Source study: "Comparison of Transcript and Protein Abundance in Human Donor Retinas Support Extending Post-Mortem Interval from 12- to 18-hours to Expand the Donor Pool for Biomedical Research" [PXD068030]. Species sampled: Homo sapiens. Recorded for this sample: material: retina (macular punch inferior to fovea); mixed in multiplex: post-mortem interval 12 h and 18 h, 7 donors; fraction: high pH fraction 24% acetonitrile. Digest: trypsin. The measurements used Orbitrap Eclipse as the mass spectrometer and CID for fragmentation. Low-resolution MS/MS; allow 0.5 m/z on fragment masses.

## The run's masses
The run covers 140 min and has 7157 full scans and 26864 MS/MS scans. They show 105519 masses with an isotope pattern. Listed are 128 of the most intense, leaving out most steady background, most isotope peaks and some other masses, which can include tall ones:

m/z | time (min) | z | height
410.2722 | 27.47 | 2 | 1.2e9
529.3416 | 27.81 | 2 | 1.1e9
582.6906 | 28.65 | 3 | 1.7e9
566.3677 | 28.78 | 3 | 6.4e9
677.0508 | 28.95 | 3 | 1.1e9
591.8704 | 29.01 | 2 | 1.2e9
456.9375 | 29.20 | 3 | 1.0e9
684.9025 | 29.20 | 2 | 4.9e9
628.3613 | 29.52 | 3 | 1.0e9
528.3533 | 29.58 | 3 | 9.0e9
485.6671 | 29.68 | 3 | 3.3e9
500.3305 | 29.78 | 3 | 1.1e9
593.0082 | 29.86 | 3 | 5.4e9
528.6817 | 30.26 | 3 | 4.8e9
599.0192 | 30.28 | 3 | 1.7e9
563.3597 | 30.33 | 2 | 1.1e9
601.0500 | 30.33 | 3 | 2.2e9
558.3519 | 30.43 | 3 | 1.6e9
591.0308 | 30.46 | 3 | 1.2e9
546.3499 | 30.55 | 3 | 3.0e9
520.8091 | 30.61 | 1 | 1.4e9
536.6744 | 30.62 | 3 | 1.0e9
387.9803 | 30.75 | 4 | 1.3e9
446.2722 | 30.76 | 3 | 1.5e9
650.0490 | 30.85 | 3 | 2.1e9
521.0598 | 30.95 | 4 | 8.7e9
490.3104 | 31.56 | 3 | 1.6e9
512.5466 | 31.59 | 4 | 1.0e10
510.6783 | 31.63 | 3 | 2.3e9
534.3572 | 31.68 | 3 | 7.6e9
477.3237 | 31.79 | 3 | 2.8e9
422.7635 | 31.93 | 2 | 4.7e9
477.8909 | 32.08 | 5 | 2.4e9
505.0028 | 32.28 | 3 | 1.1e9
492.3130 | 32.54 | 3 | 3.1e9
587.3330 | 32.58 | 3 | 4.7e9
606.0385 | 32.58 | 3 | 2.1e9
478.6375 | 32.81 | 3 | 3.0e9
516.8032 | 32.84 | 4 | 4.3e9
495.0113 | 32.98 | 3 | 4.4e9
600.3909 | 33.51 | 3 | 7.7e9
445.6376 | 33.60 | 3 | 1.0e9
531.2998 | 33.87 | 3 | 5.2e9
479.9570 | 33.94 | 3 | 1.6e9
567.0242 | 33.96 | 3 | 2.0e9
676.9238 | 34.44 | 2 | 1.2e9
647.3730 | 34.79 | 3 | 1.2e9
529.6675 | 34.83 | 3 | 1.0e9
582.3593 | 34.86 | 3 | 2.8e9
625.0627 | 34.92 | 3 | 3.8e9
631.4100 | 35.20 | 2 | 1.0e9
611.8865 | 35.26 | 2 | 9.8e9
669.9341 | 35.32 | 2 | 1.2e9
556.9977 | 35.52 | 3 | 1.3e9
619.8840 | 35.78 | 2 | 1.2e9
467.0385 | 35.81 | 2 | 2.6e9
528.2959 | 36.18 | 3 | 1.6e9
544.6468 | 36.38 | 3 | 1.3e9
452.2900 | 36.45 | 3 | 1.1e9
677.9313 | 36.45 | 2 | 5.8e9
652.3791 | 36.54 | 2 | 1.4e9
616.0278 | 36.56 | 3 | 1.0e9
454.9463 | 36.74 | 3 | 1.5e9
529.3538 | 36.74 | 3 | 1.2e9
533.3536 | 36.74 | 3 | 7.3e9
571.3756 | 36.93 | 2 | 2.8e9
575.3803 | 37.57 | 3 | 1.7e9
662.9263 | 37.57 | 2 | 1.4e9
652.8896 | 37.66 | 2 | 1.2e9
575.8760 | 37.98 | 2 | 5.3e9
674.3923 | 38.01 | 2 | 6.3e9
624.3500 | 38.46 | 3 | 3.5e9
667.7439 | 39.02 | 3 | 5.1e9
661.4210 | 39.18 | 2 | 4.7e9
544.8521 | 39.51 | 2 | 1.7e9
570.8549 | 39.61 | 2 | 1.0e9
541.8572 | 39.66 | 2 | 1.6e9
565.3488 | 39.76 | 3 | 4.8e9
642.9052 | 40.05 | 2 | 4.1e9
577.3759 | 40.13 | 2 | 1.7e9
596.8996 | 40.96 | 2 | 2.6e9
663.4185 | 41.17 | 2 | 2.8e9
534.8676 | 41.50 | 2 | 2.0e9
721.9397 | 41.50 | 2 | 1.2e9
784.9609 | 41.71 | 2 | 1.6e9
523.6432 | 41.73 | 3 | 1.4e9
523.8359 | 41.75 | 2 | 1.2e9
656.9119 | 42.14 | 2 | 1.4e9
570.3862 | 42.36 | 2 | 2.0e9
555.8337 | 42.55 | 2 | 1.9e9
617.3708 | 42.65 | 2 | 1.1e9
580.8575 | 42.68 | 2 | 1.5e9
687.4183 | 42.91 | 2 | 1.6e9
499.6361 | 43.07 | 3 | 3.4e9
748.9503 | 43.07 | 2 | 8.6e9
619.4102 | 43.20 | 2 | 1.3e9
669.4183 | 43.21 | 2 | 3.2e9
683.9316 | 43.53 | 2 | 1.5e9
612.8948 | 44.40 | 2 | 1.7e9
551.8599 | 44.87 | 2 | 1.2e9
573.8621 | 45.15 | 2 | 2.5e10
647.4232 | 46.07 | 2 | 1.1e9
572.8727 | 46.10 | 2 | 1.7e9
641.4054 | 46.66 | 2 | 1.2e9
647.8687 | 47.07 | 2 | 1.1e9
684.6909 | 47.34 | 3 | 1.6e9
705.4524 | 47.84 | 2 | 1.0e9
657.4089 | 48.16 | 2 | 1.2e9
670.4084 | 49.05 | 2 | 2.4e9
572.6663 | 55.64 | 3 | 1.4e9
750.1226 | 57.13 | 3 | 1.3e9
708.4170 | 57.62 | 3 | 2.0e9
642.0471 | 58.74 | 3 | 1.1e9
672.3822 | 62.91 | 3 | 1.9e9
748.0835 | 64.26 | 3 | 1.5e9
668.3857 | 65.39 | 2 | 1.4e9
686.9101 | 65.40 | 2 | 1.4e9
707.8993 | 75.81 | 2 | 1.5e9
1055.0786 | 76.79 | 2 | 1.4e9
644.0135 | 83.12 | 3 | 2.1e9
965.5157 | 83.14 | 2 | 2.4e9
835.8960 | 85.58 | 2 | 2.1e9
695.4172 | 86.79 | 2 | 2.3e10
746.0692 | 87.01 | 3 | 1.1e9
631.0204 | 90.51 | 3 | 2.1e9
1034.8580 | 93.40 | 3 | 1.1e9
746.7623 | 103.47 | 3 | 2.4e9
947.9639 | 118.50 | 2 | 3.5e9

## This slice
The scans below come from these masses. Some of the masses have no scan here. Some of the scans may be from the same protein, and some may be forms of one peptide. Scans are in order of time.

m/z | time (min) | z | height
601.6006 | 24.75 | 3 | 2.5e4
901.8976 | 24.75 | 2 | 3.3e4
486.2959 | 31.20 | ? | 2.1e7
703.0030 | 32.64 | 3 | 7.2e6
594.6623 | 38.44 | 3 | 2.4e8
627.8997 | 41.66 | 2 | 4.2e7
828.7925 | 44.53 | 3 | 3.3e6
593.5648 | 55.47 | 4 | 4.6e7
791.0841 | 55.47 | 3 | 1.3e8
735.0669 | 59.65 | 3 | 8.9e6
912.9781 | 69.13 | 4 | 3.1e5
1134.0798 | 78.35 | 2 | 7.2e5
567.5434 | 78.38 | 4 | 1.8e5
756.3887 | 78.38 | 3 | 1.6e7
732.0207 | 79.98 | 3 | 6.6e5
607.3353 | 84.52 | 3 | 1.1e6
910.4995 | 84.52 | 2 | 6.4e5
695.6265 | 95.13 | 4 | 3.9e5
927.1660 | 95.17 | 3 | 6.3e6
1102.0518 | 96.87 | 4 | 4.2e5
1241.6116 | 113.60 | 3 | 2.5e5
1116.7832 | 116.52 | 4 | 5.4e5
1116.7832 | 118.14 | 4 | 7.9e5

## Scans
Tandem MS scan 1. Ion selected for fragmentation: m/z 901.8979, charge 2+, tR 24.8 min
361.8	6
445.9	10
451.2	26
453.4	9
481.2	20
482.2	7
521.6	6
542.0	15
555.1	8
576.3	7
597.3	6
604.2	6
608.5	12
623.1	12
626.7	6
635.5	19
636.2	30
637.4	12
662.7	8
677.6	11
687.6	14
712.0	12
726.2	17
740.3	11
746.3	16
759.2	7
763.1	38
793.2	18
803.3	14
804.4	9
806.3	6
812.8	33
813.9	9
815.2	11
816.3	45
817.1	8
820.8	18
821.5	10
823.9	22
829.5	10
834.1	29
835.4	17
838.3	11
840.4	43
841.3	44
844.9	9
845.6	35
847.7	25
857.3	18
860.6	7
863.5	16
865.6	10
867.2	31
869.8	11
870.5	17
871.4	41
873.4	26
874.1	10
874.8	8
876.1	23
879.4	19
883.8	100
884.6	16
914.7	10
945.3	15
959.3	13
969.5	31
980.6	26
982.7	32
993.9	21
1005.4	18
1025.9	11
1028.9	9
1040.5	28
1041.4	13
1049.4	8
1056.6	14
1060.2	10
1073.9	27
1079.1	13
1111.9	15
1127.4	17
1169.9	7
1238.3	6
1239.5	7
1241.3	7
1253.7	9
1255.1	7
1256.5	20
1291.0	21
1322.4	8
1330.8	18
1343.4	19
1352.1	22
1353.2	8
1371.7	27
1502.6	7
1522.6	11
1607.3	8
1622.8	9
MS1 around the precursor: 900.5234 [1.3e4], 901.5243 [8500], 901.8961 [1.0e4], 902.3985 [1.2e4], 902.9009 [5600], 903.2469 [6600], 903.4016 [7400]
Proposed peptide: TC(cam)VADESAENC(cam)DK(tmtpro)
Assignment confidence: 99%
Protein: Albumin (ALB, P02768)
Assignments:
b8-H2O+ 816.3
y4+ 840.4
b7+ 763.1
y5+ 969.5
y6+ 1040.5
y9+ 1371.7
y1+ 451.2
y8+ 1256.5
y7+ 1127.4
y3+ 726.2
b9-H2O+ 945.3
y6+ iso1 1041.4
b10-NH3+ 1060.2
b8-H2O+ iso1 817.1
y7-H2O++ 555.1
y8-NH3+ 1239.5
a8+ 806.3

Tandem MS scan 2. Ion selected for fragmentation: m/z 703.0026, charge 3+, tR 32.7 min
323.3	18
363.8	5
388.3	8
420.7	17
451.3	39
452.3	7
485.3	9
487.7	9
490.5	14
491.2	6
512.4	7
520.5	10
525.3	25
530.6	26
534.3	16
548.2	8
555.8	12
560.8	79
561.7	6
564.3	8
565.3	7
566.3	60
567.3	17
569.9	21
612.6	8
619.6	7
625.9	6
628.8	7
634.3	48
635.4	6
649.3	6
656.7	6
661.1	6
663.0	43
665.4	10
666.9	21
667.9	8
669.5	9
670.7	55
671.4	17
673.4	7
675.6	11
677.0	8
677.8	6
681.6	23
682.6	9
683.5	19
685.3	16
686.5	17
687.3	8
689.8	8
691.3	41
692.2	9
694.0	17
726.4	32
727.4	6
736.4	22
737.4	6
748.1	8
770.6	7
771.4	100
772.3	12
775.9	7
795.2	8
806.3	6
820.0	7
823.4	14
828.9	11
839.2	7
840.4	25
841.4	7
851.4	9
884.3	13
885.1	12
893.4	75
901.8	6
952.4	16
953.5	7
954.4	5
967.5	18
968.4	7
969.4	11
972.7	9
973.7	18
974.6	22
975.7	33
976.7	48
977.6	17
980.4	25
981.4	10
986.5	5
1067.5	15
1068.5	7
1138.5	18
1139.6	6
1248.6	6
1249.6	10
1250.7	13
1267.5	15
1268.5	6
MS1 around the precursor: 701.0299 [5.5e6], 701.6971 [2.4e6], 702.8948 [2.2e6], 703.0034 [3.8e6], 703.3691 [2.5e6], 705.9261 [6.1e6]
Against scan 1, the neutral mass is about 304.20 Da heavier. Shared peaks include that scan's y1+, y3+, y4+ and y5+. Moved by the same mass: that scan's b7+ to 1067.5.
Proposed peptide: (tmtpro)-TC(cam)VADESAENC(cam)DK(tmtpro)
Assignment confidence: 99%
Protein: Albumin (ALB, P02768)
Assignments:
b11++ or y11++ 771.4
b8-H2O++ 560.8
y2+ or b2+ 566.3
b9++ 634.3
b10++ 691.3
y1+ 451.3
y3+ 726.4
y4+ 840.4
b6+ 980.4
b7-H2O++ 525.3
b4+ 736.4
b8++ 569.9
b8+ 1138.5
y4++ 420.7
y9++ 686.5
b7++ 534.3
b7+ 1067.5
b9+ 1267.5
y4-NH3+ or a5+ 823.4
b12++ 828.9
y5+ 969.4
b6+ iso1 981.4
b3+ 665.4
y5++ 485.3
b5+ or y12++ 851.4
y7++ 564.3
y1+ iso1 452.3
y4+ iso1 841.4
y8++ 628.8
b7+ iso1 1068.5
y3+ iso1 727.4
b4+ iso1 737.4
b9+ iso1 1268.5
b8+ iso1 1139.6
y3++ 363.8

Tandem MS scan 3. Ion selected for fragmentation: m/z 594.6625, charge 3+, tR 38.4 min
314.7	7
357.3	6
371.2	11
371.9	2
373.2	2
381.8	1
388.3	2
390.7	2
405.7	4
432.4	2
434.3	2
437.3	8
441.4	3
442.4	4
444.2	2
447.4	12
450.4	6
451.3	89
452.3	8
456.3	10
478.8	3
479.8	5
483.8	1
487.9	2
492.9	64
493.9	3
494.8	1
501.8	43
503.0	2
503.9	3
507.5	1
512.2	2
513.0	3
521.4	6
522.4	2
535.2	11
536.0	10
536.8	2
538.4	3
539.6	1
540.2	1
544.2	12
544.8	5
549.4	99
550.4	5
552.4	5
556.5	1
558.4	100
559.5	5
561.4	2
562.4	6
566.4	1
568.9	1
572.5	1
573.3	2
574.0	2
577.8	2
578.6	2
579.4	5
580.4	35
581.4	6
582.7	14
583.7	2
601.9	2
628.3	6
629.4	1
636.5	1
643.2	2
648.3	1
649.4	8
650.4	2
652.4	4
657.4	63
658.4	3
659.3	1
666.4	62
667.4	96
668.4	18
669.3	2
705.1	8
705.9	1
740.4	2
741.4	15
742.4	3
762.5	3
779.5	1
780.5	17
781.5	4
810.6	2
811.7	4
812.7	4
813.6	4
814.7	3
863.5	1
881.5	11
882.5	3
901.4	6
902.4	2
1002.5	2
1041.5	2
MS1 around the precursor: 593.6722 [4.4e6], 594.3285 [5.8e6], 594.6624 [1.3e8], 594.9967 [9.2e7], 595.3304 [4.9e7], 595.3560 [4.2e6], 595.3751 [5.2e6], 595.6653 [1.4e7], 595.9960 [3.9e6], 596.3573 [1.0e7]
Proposed peptide: (tmtpro)-HADIC(cam)TLSEK(tmtpro)
Assignment confidence: 99%
Protein: Albumin (ALB, P02768)
Assignments:
b7++ 558.4
b7-H2O++ 549.4
y3+ 667.4
y1+ 451.3
b6-H2O++ 492.9
b9-H2O++ 657.4
b9++ 666.4
b6++ 501.8
y2+ 580.4
y3+ iso1 668.4
y4+ 780.5
b4+ 741.4
b4++ 371.2
y5+ 881.5
y3-H2O+ 649.4
y1+ iso1 452.3
b3+ 628.3
b5+ 901.4
y6++ 521.4
y2+ iso1 581.4
y4+ iso1 781.5
b4+ iso1 742.4
y5++ 441.4
y4-H2O+ 762.5
y5+ iso1 882.5
y6+ 1041.5
y7++ 577.8
b5+ iso1 902.4
y3-H2O+ iso1 650.4
b3+ iso1 629.4

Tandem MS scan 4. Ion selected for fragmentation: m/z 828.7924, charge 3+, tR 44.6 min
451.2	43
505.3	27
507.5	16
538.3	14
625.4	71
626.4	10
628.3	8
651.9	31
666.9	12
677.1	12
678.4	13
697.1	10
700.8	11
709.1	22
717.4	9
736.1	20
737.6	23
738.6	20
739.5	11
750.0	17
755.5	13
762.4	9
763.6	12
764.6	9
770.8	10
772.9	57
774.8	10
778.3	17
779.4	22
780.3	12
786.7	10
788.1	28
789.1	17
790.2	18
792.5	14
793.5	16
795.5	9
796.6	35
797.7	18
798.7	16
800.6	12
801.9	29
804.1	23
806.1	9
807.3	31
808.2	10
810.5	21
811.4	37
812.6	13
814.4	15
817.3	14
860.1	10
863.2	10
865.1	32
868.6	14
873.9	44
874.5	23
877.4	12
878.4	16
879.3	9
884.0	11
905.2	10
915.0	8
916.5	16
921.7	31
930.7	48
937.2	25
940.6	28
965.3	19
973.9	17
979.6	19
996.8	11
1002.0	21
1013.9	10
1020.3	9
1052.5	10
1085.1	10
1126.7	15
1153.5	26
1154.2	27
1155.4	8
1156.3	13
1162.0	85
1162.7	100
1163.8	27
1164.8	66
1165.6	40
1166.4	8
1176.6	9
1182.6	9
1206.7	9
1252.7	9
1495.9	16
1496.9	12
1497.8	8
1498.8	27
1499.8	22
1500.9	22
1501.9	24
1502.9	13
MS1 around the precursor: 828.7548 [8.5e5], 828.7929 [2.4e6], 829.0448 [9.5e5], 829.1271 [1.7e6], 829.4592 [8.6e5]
Proposed peptide: (tmtpro)-K(tmtpro)YIC(cam)ENQDSISSK(tmtpro)
Assignment confidence: 99%
Protein: Albumin (ALB, P02768)
Assignments:
y3+ 625.4
b7++ 772.9
b10++ 930.7
b9++ 873.9
y1+ 451.2
b9-H2O++ 865.1
b5++ 651.9
b10-H2O++ 921.7
y6+ 940.6
b1+ 737.6
b6++ 709.1
b3++ 507.5
y2+ 538.3
y3+ iso1 626.4
y8+ 1182.6

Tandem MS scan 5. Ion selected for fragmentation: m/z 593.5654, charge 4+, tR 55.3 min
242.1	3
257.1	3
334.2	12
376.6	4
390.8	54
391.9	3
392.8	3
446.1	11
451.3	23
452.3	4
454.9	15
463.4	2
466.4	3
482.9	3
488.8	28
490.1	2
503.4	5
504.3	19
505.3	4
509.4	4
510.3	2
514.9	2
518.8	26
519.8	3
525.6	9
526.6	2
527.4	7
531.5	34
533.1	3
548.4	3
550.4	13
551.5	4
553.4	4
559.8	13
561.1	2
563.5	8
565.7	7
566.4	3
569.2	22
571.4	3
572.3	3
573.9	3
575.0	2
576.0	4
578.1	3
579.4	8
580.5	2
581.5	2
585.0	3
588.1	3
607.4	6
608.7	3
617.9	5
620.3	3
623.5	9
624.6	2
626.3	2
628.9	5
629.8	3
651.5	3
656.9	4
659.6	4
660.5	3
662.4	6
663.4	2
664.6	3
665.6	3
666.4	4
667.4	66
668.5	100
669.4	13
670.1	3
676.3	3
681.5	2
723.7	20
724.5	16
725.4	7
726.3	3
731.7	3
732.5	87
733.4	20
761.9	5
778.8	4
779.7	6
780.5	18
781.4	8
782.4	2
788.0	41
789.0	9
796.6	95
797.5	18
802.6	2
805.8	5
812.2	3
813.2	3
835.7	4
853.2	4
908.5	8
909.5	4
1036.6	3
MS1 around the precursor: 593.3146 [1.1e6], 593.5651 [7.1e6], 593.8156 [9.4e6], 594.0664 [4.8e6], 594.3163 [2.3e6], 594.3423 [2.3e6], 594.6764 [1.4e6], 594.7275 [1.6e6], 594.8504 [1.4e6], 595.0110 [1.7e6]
Proposed peptide: (tmtpro)-AQYLQQC(cam)PFEDHVK(tmtpro)
Assignment confidence: 99%
Protein: Albumin (ALB, P02768)
Assignments:
y8++ 668.5
y10++ 796.6
y9++ 732.5
b3+ 667.4
b4++ 390.8
y10+++ 531.5
y9+++ 488.8
b6++ 518.8
y1+ 451.3
y11+++ 569.2
b2+ 504.3
b4+ 780.5
b5++ 454.9
y2+ 550.4
b3++ 334.2
y8+++ 446.1
y12+++ 623.5
b5+ 908.5
b4+ iso1 781.4
b5+ iso1 909.5
y2+ iso1 551.5
y1+ iso1 452.3
b2+ iso1 505.3
b6+ 1036.6
y4+ 802.6

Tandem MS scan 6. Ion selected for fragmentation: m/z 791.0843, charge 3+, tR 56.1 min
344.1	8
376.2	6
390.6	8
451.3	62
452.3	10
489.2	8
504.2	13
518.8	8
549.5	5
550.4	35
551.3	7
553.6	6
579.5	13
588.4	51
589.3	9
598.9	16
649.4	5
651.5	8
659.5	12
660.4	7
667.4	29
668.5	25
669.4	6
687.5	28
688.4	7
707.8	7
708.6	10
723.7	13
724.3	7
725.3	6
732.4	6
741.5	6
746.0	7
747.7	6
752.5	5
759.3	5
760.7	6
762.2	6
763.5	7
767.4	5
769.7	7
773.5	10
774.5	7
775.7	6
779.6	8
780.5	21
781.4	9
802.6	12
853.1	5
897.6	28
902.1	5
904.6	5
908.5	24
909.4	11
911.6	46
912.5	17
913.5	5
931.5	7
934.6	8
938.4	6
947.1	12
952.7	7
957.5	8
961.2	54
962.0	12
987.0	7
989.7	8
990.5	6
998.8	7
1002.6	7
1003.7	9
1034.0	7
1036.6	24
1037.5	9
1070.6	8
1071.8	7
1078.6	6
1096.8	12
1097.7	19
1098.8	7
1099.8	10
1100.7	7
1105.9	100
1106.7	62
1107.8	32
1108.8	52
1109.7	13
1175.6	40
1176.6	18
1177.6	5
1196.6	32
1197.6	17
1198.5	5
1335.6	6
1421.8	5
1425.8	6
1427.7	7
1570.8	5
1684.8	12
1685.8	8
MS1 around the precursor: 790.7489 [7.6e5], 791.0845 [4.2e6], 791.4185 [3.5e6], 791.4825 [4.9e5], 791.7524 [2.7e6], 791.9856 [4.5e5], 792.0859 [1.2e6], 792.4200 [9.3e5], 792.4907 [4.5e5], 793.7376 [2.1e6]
The same neutral mass as scan 5, at another charge. The peaks in common include scan 5's b3+, b4+, b5+, b6+, y1+, y2+, y4+ and y9++.
Proposed peptide: (tmtpro)-AQYLQQC(cam)PFEDHVK(tmtpro)
Assignment confidence: 99%
Protein: Albumin (ALB, P02768)
Assignments:
y1+ 451.3
b13++ 961.2
y7++ 588.4
b12++ 911.6
y7+ 1175.6
y2+ 550.4
b7+ 1196.6
b3+ 667.4
y3+ 687.5
b5+ 908.5
b6+ 1036.6
b4+ 780.5
y7+ iso1 1176.6
b7+ iso1 1197.6
b7++ 598.9
y7-H2O++ 579.5
b2+ 504.2
y4+ 802.6
y8-H2O++ 659.5
b11+ 1684.8
b5+ iso1 909.4
y1+ iso1 452.3
b6+ iso1 1037.5
b4+ iso1 781.4
y3++ 344.1
y12++ 934.6
y13-H2O++ 989.7
b11+ iso1 1685.8
y3+ iso1 688.4
b4-NH3+ 763.5
y5+ 931.5
y2+ iso1 551.3
y9++ 732.4
b1+ 376.2
y8+ 1335.6
y6+ 1078.6
y11++ 853.1
b3-H2O+ 649.4

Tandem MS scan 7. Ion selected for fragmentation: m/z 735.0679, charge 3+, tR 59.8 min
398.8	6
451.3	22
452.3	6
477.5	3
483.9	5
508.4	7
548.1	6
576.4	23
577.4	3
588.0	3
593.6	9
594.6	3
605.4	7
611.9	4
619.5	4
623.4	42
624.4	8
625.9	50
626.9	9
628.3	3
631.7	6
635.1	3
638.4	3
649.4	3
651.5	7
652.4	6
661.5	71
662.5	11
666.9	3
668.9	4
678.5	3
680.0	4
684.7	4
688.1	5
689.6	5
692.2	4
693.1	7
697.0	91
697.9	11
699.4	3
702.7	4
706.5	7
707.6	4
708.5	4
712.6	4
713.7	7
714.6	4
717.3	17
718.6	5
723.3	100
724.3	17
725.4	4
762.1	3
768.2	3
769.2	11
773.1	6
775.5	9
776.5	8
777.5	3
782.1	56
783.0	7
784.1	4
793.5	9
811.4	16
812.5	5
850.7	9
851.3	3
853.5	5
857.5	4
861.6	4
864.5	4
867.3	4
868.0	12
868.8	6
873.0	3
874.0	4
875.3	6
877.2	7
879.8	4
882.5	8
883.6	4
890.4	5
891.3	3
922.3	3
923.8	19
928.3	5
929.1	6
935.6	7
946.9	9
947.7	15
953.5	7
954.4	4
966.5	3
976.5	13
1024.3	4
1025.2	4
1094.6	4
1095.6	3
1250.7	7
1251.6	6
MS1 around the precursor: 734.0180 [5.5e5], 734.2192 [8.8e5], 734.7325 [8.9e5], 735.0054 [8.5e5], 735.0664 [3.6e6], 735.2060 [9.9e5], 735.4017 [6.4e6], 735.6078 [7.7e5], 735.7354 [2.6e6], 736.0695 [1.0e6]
Proposed peptide: (tmtpro)-GEFTNLQGVAASTN(deam)GK(tmtpro)
Assignment confidence: 90%
Protein: Tripartite motif-containing protein 2 (TRIM2, Q9C040)
Assignments:
b11++ 697.0
b10++ 661.5
b13-H2O++ 782.1
b9++ 625.9
y3+ 623.4
b8++ 576.4
y1+ 451.3
y5+ 811.4
b15-H2O++ 868.0
y5-H2O+ 793.5
y3+ iso1 624.4
y6+ 882.5
b9+ 1250.7
y7+ 953.5
y2+ 508.4
b9+ iso1 1251.6
y1+ iso1 452.3
y5+ iso1 812.5
b5+ 853.5
b7+ 1094.6
y6+ iso1 883.6
y7+ iso1 954.4
b3+ 638.4
b6+ 966.5
b7+ iso1 1095.6

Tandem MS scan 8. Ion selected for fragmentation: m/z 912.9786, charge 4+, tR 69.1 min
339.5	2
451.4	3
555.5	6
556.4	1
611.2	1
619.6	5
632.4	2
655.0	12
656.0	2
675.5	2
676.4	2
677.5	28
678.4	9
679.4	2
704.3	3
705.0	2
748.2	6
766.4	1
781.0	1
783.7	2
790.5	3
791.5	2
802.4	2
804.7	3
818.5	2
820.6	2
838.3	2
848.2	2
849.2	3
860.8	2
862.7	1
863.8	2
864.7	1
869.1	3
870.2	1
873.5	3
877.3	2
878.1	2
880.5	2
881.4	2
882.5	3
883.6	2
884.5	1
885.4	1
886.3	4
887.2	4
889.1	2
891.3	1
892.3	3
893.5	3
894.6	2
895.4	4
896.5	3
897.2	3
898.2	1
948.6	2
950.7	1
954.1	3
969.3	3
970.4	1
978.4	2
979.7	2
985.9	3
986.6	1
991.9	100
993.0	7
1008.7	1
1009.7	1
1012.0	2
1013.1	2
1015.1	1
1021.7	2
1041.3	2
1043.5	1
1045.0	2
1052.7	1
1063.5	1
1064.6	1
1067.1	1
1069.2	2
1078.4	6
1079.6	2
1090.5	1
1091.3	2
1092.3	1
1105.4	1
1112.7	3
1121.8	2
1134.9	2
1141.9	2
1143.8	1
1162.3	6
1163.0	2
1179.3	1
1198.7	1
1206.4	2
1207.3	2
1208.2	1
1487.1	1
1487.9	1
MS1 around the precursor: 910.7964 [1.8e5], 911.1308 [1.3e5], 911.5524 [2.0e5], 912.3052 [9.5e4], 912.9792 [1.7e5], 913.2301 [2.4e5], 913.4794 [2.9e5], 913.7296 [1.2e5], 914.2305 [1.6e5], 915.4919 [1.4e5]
Proposed peptide: (tmtpro)-QLEDPN(deam)GSFSNAEMSELSVAQK(tmtpro)PEK(tmtpro)
Assignment confidence: 60%
Alternatives: (tmtpro)-QLEDPNGSFSN(deam)AEMSELSVAQK(tmtpro)PEK(tmtpro) [25%]; (tmtpro)-Q(deam)LEDPNGSFSNAEMSELSVAQK(tmtpro)PEK(tmtpro) [5%]
Protein: Zinc finger CCCH domain-containing protein 14 (ZC3H14, Q6PJT7)
Assignments (first sequence):
y22+++ or b22+++ 991.9
y3+ 677.5
y6++ 655.0
y3+ iso1 678.4
y4++ 555.5
y5++ 619.6
b18-H2O++ 1112.7
y10++ 869.1
b4+ 790.5
y1+ 451.4
y9++ 804.7
b16++ 1021.7

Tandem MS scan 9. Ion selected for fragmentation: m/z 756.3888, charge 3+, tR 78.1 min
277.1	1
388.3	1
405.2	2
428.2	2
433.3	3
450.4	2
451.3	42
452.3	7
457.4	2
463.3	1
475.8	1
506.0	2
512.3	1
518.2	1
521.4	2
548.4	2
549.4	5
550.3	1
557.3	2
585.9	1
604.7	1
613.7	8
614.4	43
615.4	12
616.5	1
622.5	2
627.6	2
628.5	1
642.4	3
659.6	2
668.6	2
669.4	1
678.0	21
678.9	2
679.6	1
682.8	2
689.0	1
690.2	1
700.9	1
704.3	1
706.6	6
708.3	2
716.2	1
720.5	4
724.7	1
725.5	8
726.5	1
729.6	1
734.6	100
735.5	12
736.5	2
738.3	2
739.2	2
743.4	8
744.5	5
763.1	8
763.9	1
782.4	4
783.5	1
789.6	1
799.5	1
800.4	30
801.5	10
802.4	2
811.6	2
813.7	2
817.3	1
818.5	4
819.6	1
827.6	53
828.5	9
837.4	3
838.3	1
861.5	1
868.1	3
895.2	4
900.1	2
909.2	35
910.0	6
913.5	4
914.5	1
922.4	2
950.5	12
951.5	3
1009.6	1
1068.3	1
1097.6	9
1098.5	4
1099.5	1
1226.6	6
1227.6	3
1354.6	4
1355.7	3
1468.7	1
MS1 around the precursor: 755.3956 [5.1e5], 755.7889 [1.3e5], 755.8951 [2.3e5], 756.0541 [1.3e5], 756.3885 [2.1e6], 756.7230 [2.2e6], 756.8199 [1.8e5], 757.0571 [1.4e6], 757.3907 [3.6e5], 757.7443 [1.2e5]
Proposed peptide: (tmtpro)-QN(deam)C(cam)ELFEQLGEYK(tmtpro)
Assignment confidence: 90%
Alternatives: (tmtpro)-Q(deam)NC(cam)ELFEQLGEYK(tmtpro) [5%]
The doubt is over which residue is modified.
Protein: Albumin (ALB, P02768)
Assignments (first sequence):
b9++ 734.6
b11++ 827.6
y2+ 614.4
y1+ 451.3
b12++ 909.2
y4+ 800.4
b8++ 678.0
y2+ iso1 615.4
b5+ 950.5
y4+ iso1 801.5
b6+ 1097.6
y3+ 743.4
b7++ 613.7
b9-H2O++ 725.5
b10++ 763.1
y1+ iso1 452.3
b7+ 1226.6
b6++ 549.4
y3+ iso1 744.5
b6+ iso1 1098.5
b8+ 1354.6
b11-H2O++ 818.5
y4-H2O+ 782.4
y5+ 913.5
b5+ iso1 951.5
b7+ iso1 1227.6
b8+ iso1 1355.7
b4+ 837.4
y6++ 521.4
y5++ 457.4
b12-H2O++ 900.1
b2+ 548.4
b4+ iso1 838.3
y4-H2O+ iso1 783.5
y5+ iso1 914.5

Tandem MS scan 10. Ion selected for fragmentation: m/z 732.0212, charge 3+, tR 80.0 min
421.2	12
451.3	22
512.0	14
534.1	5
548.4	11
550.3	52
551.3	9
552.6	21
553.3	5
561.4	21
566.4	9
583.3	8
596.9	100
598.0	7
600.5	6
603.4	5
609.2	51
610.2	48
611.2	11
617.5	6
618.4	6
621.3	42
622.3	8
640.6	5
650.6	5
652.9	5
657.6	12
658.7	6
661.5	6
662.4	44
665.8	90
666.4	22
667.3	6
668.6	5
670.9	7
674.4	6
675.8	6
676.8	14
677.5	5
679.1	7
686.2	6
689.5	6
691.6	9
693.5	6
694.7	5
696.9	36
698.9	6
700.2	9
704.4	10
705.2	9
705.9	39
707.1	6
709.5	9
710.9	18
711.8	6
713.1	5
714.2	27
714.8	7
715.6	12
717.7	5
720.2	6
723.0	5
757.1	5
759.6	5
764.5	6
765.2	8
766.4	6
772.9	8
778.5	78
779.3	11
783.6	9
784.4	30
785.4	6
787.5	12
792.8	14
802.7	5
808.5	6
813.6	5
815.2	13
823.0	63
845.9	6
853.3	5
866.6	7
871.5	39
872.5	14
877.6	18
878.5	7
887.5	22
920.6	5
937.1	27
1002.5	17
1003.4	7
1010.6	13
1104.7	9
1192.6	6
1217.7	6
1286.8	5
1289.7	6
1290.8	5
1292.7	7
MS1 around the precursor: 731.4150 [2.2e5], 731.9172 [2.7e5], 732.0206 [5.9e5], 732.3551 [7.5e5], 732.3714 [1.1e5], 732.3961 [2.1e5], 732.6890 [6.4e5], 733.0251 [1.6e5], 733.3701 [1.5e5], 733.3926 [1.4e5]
Proposed peptide: (tmtpro)-SAFPGIDEAMSYAEVM(ox)R
Assignment confidence: 99%
Protein: ATPase GET3 (GET3, O43681)
Assignments:
b9++ 596.9
b12-H2O++ 778.5
b13++ 823.0
y4+ 550.3
b10++ 662.4
y5+ 621.3
y7+ 871.5
b11++ 705.9
b11-H2O++ 696.9
y6+ 784.4
b15++ 937.1
b14++ 887.5
b8++ 561.4
b6+ 877.6
y8+ 1002.5
y14++ 792.8
y7+ iso1 872.5
b16++ 1010.6
y3+ 421.2
b12++ 787.5
y4+ iso1 551.3
y5+ iso1 622.3
y8+ iso1 1003.4
y6+ iso1 785.4
b9+ 1192.6
b5+ 764.5

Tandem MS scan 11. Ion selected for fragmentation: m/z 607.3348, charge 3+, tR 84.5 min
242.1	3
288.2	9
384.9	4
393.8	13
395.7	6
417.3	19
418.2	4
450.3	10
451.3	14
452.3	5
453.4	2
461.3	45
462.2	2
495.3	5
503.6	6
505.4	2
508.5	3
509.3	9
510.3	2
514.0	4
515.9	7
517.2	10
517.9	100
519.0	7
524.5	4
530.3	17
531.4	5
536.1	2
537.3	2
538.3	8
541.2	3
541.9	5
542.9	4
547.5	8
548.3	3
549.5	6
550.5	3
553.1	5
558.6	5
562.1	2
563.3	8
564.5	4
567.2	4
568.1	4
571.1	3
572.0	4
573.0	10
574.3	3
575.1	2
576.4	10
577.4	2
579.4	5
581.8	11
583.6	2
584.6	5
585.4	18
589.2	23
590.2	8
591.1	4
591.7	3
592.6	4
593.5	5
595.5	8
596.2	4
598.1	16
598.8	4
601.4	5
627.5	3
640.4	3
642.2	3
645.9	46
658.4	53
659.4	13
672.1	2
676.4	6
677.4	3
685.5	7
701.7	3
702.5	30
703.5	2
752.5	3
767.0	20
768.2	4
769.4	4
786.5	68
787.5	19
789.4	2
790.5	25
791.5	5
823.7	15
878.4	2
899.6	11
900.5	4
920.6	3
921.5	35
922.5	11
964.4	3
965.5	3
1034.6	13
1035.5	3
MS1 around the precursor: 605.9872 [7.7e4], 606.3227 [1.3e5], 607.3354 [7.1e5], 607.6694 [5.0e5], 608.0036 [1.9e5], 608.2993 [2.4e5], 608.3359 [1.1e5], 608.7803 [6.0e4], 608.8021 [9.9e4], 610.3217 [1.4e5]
Proposed peptide: (tmtpro)-EELNMIQGALELR
Assignment confidence: 99%
Protein: Metal transporter CNNM4 (CNNM4, Q6P4Q7)
Assignments:
b6++ 517.9
y7+ 786.5
y6+ 658.4
b9++ 645.9
b5++ 461.3
b5+ 921.5
b10++ 702.5
b4+ 790.5
b11++ 767.0
y3+ 417.3
y7+ iso1 787.5
y4+ 530.3
b12++ 823.7
y7++ 393.8
y6+ iso1 659.4
b6+ 1034.6
y8+ 899.6
b5+ iso1 922.5
b7++ 581.8
y8++ 450.3
y10++ or b7-H2O++ 573.0
y2+ 288.2
b2+ 563.3
b3+ 676.4
y4+ iso1 531.4
b4+ iso1 791.5
b2+ iso1 564.5
y8+ iso1 900.5
y3+ iso1 418.2
b3+ iso1 677.4
b6+ iso1 1035.5

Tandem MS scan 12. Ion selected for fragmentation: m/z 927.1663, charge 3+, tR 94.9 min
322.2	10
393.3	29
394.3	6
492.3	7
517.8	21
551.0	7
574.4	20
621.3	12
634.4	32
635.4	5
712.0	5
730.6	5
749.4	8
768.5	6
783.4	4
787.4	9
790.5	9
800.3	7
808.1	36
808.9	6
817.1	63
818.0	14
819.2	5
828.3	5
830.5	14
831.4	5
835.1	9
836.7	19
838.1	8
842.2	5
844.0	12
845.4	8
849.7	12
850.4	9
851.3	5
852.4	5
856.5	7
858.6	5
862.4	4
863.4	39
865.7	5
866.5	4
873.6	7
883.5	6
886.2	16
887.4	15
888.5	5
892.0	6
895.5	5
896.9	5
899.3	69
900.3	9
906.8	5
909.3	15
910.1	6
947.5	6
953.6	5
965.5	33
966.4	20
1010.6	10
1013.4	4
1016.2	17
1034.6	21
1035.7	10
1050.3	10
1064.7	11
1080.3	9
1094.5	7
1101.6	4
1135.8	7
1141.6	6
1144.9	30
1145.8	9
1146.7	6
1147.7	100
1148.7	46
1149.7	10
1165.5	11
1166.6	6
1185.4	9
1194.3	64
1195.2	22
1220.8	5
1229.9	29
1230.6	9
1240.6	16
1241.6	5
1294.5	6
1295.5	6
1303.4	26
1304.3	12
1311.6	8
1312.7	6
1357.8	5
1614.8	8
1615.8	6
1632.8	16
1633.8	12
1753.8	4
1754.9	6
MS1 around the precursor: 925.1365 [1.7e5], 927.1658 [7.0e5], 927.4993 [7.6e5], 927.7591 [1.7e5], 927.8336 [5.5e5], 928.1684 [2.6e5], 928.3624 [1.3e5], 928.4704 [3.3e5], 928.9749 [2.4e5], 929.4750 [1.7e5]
Proposed peptide: (tmtpro)-DTLPVGFIPIQETVDTQEVAFR
Assignment confidence: 99%
Protein: Multivesicular body subunit 12B (MVB12B, Q9H7P6)
Assignments:
b8+ 1147.7
b14-H2O++ 899.3
b19++ 1194.3
y14++ 817.1
b8+ iso1 1148.7
b12++ 808.1
y8+ 965.5
b3+ 634.4
b18++ 1144.9
b20++ 1229.9
y3+ 393.3
b21++ 1303.4
b7++ 517.8
b7+ 1034.6
b8++ or y10-H2O++ 574.4
y8+ iso1 966.4
b16++ or y18-H2O++ 1016.2
y14+ 1632.8
b6+ 887.4
b5+ 830.5
y5+ 621.3
b13-H2O++ 849.7
y14+ iso1 1633.8
y9+ or y19-H2O++ 1064.7
y10+ 1165.5
y2+ 322.2
b7+ iso1 1035.7
b17++ 1080.3
y7+ 850.4
b19-H2O++ 1185.4
y6+ 749.4
y4+ 492.3
y15++ 873.6
y3+ iso1 394.3
y10+ iso1 1166.6
y11+ iso1 1295.5
y11+ 1294.5
y13++ 768.5
b6+ iso1 888.5
b10+ 1357.8
b13++ 858.6
b5+ iso1 831.4
b3+ iso1 635.4
y12++ 712.0
y7+ iso1 851.3

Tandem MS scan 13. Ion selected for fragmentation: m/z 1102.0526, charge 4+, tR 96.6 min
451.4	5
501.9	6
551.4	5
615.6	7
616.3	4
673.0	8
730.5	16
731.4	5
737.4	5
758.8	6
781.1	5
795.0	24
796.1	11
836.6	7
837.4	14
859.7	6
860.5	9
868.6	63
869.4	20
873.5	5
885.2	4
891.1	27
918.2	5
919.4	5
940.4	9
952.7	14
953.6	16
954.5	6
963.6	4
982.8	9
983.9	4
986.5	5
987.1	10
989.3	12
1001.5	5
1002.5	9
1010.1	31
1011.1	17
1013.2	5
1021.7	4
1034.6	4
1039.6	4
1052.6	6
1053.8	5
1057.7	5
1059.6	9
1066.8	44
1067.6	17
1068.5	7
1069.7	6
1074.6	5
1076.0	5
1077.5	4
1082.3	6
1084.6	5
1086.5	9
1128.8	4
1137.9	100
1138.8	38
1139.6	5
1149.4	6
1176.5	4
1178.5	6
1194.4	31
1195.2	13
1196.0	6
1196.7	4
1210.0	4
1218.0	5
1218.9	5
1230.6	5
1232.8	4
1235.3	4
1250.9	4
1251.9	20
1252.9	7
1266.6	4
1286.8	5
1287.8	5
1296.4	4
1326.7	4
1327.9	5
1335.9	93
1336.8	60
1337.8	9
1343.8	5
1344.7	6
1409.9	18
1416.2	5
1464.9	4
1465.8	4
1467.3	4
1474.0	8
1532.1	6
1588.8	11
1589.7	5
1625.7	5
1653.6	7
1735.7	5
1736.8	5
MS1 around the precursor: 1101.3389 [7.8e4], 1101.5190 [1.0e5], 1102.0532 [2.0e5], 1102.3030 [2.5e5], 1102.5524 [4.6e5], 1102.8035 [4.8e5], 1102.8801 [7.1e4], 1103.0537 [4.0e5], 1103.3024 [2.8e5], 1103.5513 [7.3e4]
Proposed peptide: (tmtpro)-SHC(cam)IAEVENDEM(ox)PADLPSLAADFVESK(tmtpro)DVC(cam)K(tmtpro)
Assignment confidence: 99%
Protein: Albumin (ALB, P02768)
Assignments:
y15++ 1137.9
y19++ 1335.9
b12++ 868.6
b16++ 1066.8
y16++ 1194.4
b15++ 1010.1
y19+++ 891.1
b11++ 795.0
y17++ 1251.9
b10++ 730.5
y11++ 953.6
b14++ 952.7
y12++ 989.3
b6+ 1002.5
y21+++ 982.8
y9++ 860.5
y23+++ 1059.6
b8+ 1230.6
b5+ 873.5
b12+ 1735.7
b22++ 1343.8
b12+ iso1 1736.8
y1+ 451.4

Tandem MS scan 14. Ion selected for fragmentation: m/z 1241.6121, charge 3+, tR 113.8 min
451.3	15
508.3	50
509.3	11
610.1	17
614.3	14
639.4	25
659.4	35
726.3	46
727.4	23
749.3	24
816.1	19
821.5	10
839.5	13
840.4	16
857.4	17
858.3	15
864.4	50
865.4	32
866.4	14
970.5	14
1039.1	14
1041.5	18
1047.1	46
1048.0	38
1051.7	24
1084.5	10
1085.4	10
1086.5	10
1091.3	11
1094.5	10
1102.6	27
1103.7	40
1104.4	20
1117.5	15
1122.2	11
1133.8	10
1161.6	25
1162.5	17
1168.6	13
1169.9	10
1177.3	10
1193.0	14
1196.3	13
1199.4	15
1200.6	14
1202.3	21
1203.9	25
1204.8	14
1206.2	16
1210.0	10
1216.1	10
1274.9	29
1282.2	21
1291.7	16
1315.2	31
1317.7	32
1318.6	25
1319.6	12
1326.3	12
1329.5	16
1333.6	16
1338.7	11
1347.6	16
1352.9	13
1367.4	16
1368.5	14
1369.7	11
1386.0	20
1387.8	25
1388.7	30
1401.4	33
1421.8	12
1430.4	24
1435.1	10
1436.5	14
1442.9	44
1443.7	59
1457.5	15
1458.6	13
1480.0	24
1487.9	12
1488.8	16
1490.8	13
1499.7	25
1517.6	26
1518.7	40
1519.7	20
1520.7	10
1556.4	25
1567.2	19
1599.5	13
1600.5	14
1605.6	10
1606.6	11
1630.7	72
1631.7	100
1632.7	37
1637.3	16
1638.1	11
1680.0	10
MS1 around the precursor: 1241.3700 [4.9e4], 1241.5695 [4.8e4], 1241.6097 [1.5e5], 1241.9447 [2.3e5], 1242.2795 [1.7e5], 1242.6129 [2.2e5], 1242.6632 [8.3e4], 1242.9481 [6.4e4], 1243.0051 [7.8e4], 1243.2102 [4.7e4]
Proposed peptide: (tmtpro)-AMEIDPSLGVAELPDEFFEEDNMLSMGK(tmtpro)
Assignment confidence: 99%
Protein: ATPase GET3 (GET3, O43681)
Assignments:
b13+ 1630.7
y2+ 508.3
b5+ or b14++ 864.4
y4+ 726.3
y15++ 1047.1
b23++ 1442.9
y16++ 1103.7
b10++ 659.4
b10+ 1317.7
b11+ 1388.7
b12+ 1517.6
b8+ 1161.6
y3+ 639.4
b10+ iso1 1318.6
b12-H2O+ or b24++ 1499.7
b4+ 749.3
y23++ 1430.4
y4+ iso1 727.4
b8+ iso1 1162.5
y1+ 451.3
y8+ 1199.4
y10+ 1457.5
y6+ 970.5
y5+ 839.5
y10+ iso1 1458.6
y24++ 1487.9
y2+ iso1 509.3
y5-H2O+ 821.5
y7+ 1084.5

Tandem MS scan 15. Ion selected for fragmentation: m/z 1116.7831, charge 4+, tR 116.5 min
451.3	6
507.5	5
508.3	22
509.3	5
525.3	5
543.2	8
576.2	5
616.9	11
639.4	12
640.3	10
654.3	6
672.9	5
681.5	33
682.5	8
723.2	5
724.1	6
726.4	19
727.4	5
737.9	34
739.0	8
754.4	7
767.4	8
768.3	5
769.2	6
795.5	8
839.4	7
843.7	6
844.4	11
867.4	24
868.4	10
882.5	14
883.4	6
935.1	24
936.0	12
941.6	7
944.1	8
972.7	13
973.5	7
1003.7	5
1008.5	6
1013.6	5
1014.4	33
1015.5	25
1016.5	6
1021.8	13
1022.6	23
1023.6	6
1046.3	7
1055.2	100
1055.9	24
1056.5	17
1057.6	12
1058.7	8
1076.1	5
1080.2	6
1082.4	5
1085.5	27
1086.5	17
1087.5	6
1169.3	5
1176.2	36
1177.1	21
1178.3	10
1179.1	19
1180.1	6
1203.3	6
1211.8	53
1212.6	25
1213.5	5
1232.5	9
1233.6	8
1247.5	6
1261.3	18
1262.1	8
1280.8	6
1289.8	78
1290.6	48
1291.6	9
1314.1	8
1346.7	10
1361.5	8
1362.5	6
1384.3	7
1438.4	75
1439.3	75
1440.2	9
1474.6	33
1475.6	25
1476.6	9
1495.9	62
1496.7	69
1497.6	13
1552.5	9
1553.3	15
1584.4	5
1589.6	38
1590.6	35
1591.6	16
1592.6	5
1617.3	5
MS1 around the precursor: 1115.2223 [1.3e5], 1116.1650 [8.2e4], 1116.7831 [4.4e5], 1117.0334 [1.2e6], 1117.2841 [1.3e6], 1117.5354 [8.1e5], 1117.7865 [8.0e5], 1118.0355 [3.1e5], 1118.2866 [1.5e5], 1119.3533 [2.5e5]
Compared with scan 14, this peptide measures about 741.29 Da heavier. Shared peaks include that scan's y1+, y2+, y3+, y4+ and y5+.
Proposed peptide: (tmtpro)-GYDNLFAM(ox)EIDPSLGVAELPDEFFEEDNM(ox)LSMGK(tmtpro)
Assignment confidence: 98%
Protein: ATPase GET3 (GET3, O43681)
Assignments:
y15++ 1055.2
y20++ 1289.8
y23++ 1438.4
y24++ 1495.9
y18++ 1211.8
b11+ 1589.6
y17++ 1176.2
b11+ iso1 1590.6
b9++ 681.5
b6+ 1014.4
b10+ 1474.6
b7+ 1085.5
b6+ iso1 1015.5
b10+ iso1 1475.6
b5+ 867.4
y2+ 508.3
y4+ 726.4
y19++ 1261.3
b7+ iso1 1086.5
y3+ 639.4
b8++ 616.9
b5+ iso1 868.4
b8+ 1232.5
y25++ 1552.5
b8+ iso1 1233.6
b9+ 1361.5
b4+ 754.4
y5+ 839.4
b9+ iso1 1362.5
y1+ 451.3
y4+ iso1 727.4
y2+ iso1 509.3
b2+ 525.3
y9++ 672.9

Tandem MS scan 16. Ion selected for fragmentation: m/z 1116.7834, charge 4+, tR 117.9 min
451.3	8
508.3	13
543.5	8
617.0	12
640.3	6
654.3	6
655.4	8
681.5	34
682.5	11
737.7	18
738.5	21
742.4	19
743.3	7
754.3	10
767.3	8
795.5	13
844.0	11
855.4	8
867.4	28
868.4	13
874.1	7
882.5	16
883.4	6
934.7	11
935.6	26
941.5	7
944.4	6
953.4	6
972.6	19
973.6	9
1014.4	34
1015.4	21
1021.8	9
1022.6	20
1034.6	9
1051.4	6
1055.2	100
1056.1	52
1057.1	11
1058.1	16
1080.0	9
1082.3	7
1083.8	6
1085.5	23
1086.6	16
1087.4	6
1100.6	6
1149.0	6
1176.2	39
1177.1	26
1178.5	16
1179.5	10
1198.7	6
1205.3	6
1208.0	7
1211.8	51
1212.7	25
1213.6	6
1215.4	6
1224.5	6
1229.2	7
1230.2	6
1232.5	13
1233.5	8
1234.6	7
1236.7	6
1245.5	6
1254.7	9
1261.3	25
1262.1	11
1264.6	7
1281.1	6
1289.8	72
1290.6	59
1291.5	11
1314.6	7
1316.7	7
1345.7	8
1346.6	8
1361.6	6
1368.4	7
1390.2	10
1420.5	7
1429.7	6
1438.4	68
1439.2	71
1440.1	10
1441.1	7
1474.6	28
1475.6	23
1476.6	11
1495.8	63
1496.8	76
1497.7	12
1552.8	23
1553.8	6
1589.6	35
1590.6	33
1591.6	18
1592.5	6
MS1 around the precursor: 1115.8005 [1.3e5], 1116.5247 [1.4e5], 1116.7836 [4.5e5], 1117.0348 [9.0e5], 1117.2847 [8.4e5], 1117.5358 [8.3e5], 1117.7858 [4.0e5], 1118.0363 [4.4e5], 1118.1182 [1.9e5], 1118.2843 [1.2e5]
The same precursor as scan 15. A modification may sit on another residue here, which would move the fragments between the two sites. Shared peaks include that scan's y2+, y15++, y17++, y18++, y19++, y20++, y23++ and y24++.
Proposed peptide: (tmtpro)-GYDNLFAM(ox)EIDPSLGVAELPDEFFEEDNMLSM(ox)GK(tmtpro)
Assignment confidence: 99%
Protein: ATPase GET3 (GET3, O43681)
Assignments:
y15++ 1055.2
y20++ 1289.8
y23++ 1438.4
y24++ 1495.8
y18++ 1211.8
y17++ 1176.2
b11+ 1589.6
b6+ 1014.4
b9++ 681.5
b11+ iso1 1590.6
b10+ 1474.6
b5+ 867.4
y19++ 1261.3
b10+ iso1 1475.6
b7+ 1085.5
b6+ iso1 1015.4
y4+ 742.4
b19++ 1178.5
b7+ iso1 1086.6
b5+ iso1 868.4
y2+ 508.3
b8+ 1232.5
b4+ 754.3
y5+ 855.4
y21++ 1346.6
y1+ 451.3
b8+ iso1 1233.5
y3+ 655.4
y4+ iso1 743.3
b9+ 1361.6
y7+ 1100.6
b3+ 640.3

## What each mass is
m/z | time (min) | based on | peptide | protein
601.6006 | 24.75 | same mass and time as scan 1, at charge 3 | TC(cam)VADESAENC(cam)DK(tmtpro) | ALB
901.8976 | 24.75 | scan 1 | TC(cam)VADESAENC(cam)DK(tmtpro) | ALB
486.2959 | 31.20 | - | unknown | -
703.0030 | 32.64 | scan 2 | (tmtpro)-TC(cam)VADESAENC(cam)DK(tmtpro) | ALB
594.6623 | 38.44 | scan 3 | (tmtpro)-HADIC(cam)TLSEK(tmtpro) | ALB
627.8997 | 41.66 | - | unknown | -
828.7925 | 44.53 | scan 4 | (tmtpro)-K(tmtpro)YIC(cam)ENQDSISSK(tmtpro) | ALB
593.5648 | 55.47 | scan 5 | (tmtpro)-AQYLQQC(cam)PFEDHVK(tmtpro) | ALB
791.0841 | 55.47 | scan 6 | (tmtpro)-AQYLQQC(cam)PFEDHVK(tmtpro) | ALB
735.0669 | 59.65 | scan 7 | (tmtpro)-GEFTNLQGVAASTN(deam)GK(tmtpro) | TRIM2
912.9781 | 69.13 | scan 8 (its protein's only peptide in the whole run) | (tmtpro)-QLEDPN(deam)GSFSNAEMSELSVAQK(tmtpro)PEK(tmtpro) (uncertain) | ZC3H14 (rests on one peptide)
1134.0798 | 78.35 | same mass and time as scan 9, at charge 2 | (tmtpro)-QN(deam)C(cam)ELFEQLGEYK(tmtpro) (site uncertain) | ALB
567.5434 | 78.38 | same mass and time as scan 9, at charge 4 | (tmtpro)-QN(deam)C(cam)ELFEQLGEYK(tmtpro) (site uncertain) | ALB
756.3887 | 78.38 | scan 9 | (tmtpro)-QN(deam)C(cam)ELFEQLGEYK(tmtpro) (site uncertain) | ALB
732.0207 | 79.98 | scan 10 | (tmtpro)-SAFPGIDEAMSYAEVM(ox)R | GET3
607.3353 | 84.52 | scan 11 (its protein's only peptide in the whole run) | (tmtpro)-EELNMIQGALELR | CNNM4 (rests on one peptide)
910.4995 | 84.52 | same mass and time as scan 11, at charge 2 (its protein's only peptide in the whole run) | (tmtpro)-EELNMIQGALELR | CNNM4 (rests on one peptide)
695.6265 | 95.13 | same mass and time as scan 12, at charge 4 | (tmtpro)-DTLPVGFIPIQETVDTQEVAFR | MVB12B
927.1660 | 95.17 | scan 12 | (tmtpro)-DTLPVGFIPIQETVDTQEVAFR | MVB12B
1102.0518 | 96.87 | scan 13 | (tmtpro)-SHC(cam)IAEVENDEM(ox)PADLPSLAADFVESK(tmtpro)DVC(cam)K(tmtpro) | ALB
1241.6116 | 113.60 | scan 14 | (tmtpro)-AMEIDPSLGVAELPDEFFEEDNMLSMGK(tmtpro) | GET3
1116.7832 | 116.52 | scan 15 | (tmtpro)-GYDNLFAM(ox)EIDPSLGVAELPDEFFEEDNM(ox)LSMGK(tmtpro) | GET3
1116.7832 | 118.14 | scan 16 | (tmtpro)-GYDNLFAM(ox)EIDPSLGVAELPDEFFEEDNMLSM(ox)GK(tmtpro) | GET3

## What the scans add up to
- Scans 1, 2, 3, 4, 5, 6, 9 and 13: 6 peptides of Albumin (ALB, P02768). These scans cover residues 52-65, 76-88, 286-298, 311-341, 414-426 and 534-543 of its 609 residues.
- Scans 10, 14, 15 and 16: 3 peptides of ATPase GET3 (GET3, O43681). These scans cover residues 96-129 and 137-153 of its 348 residues.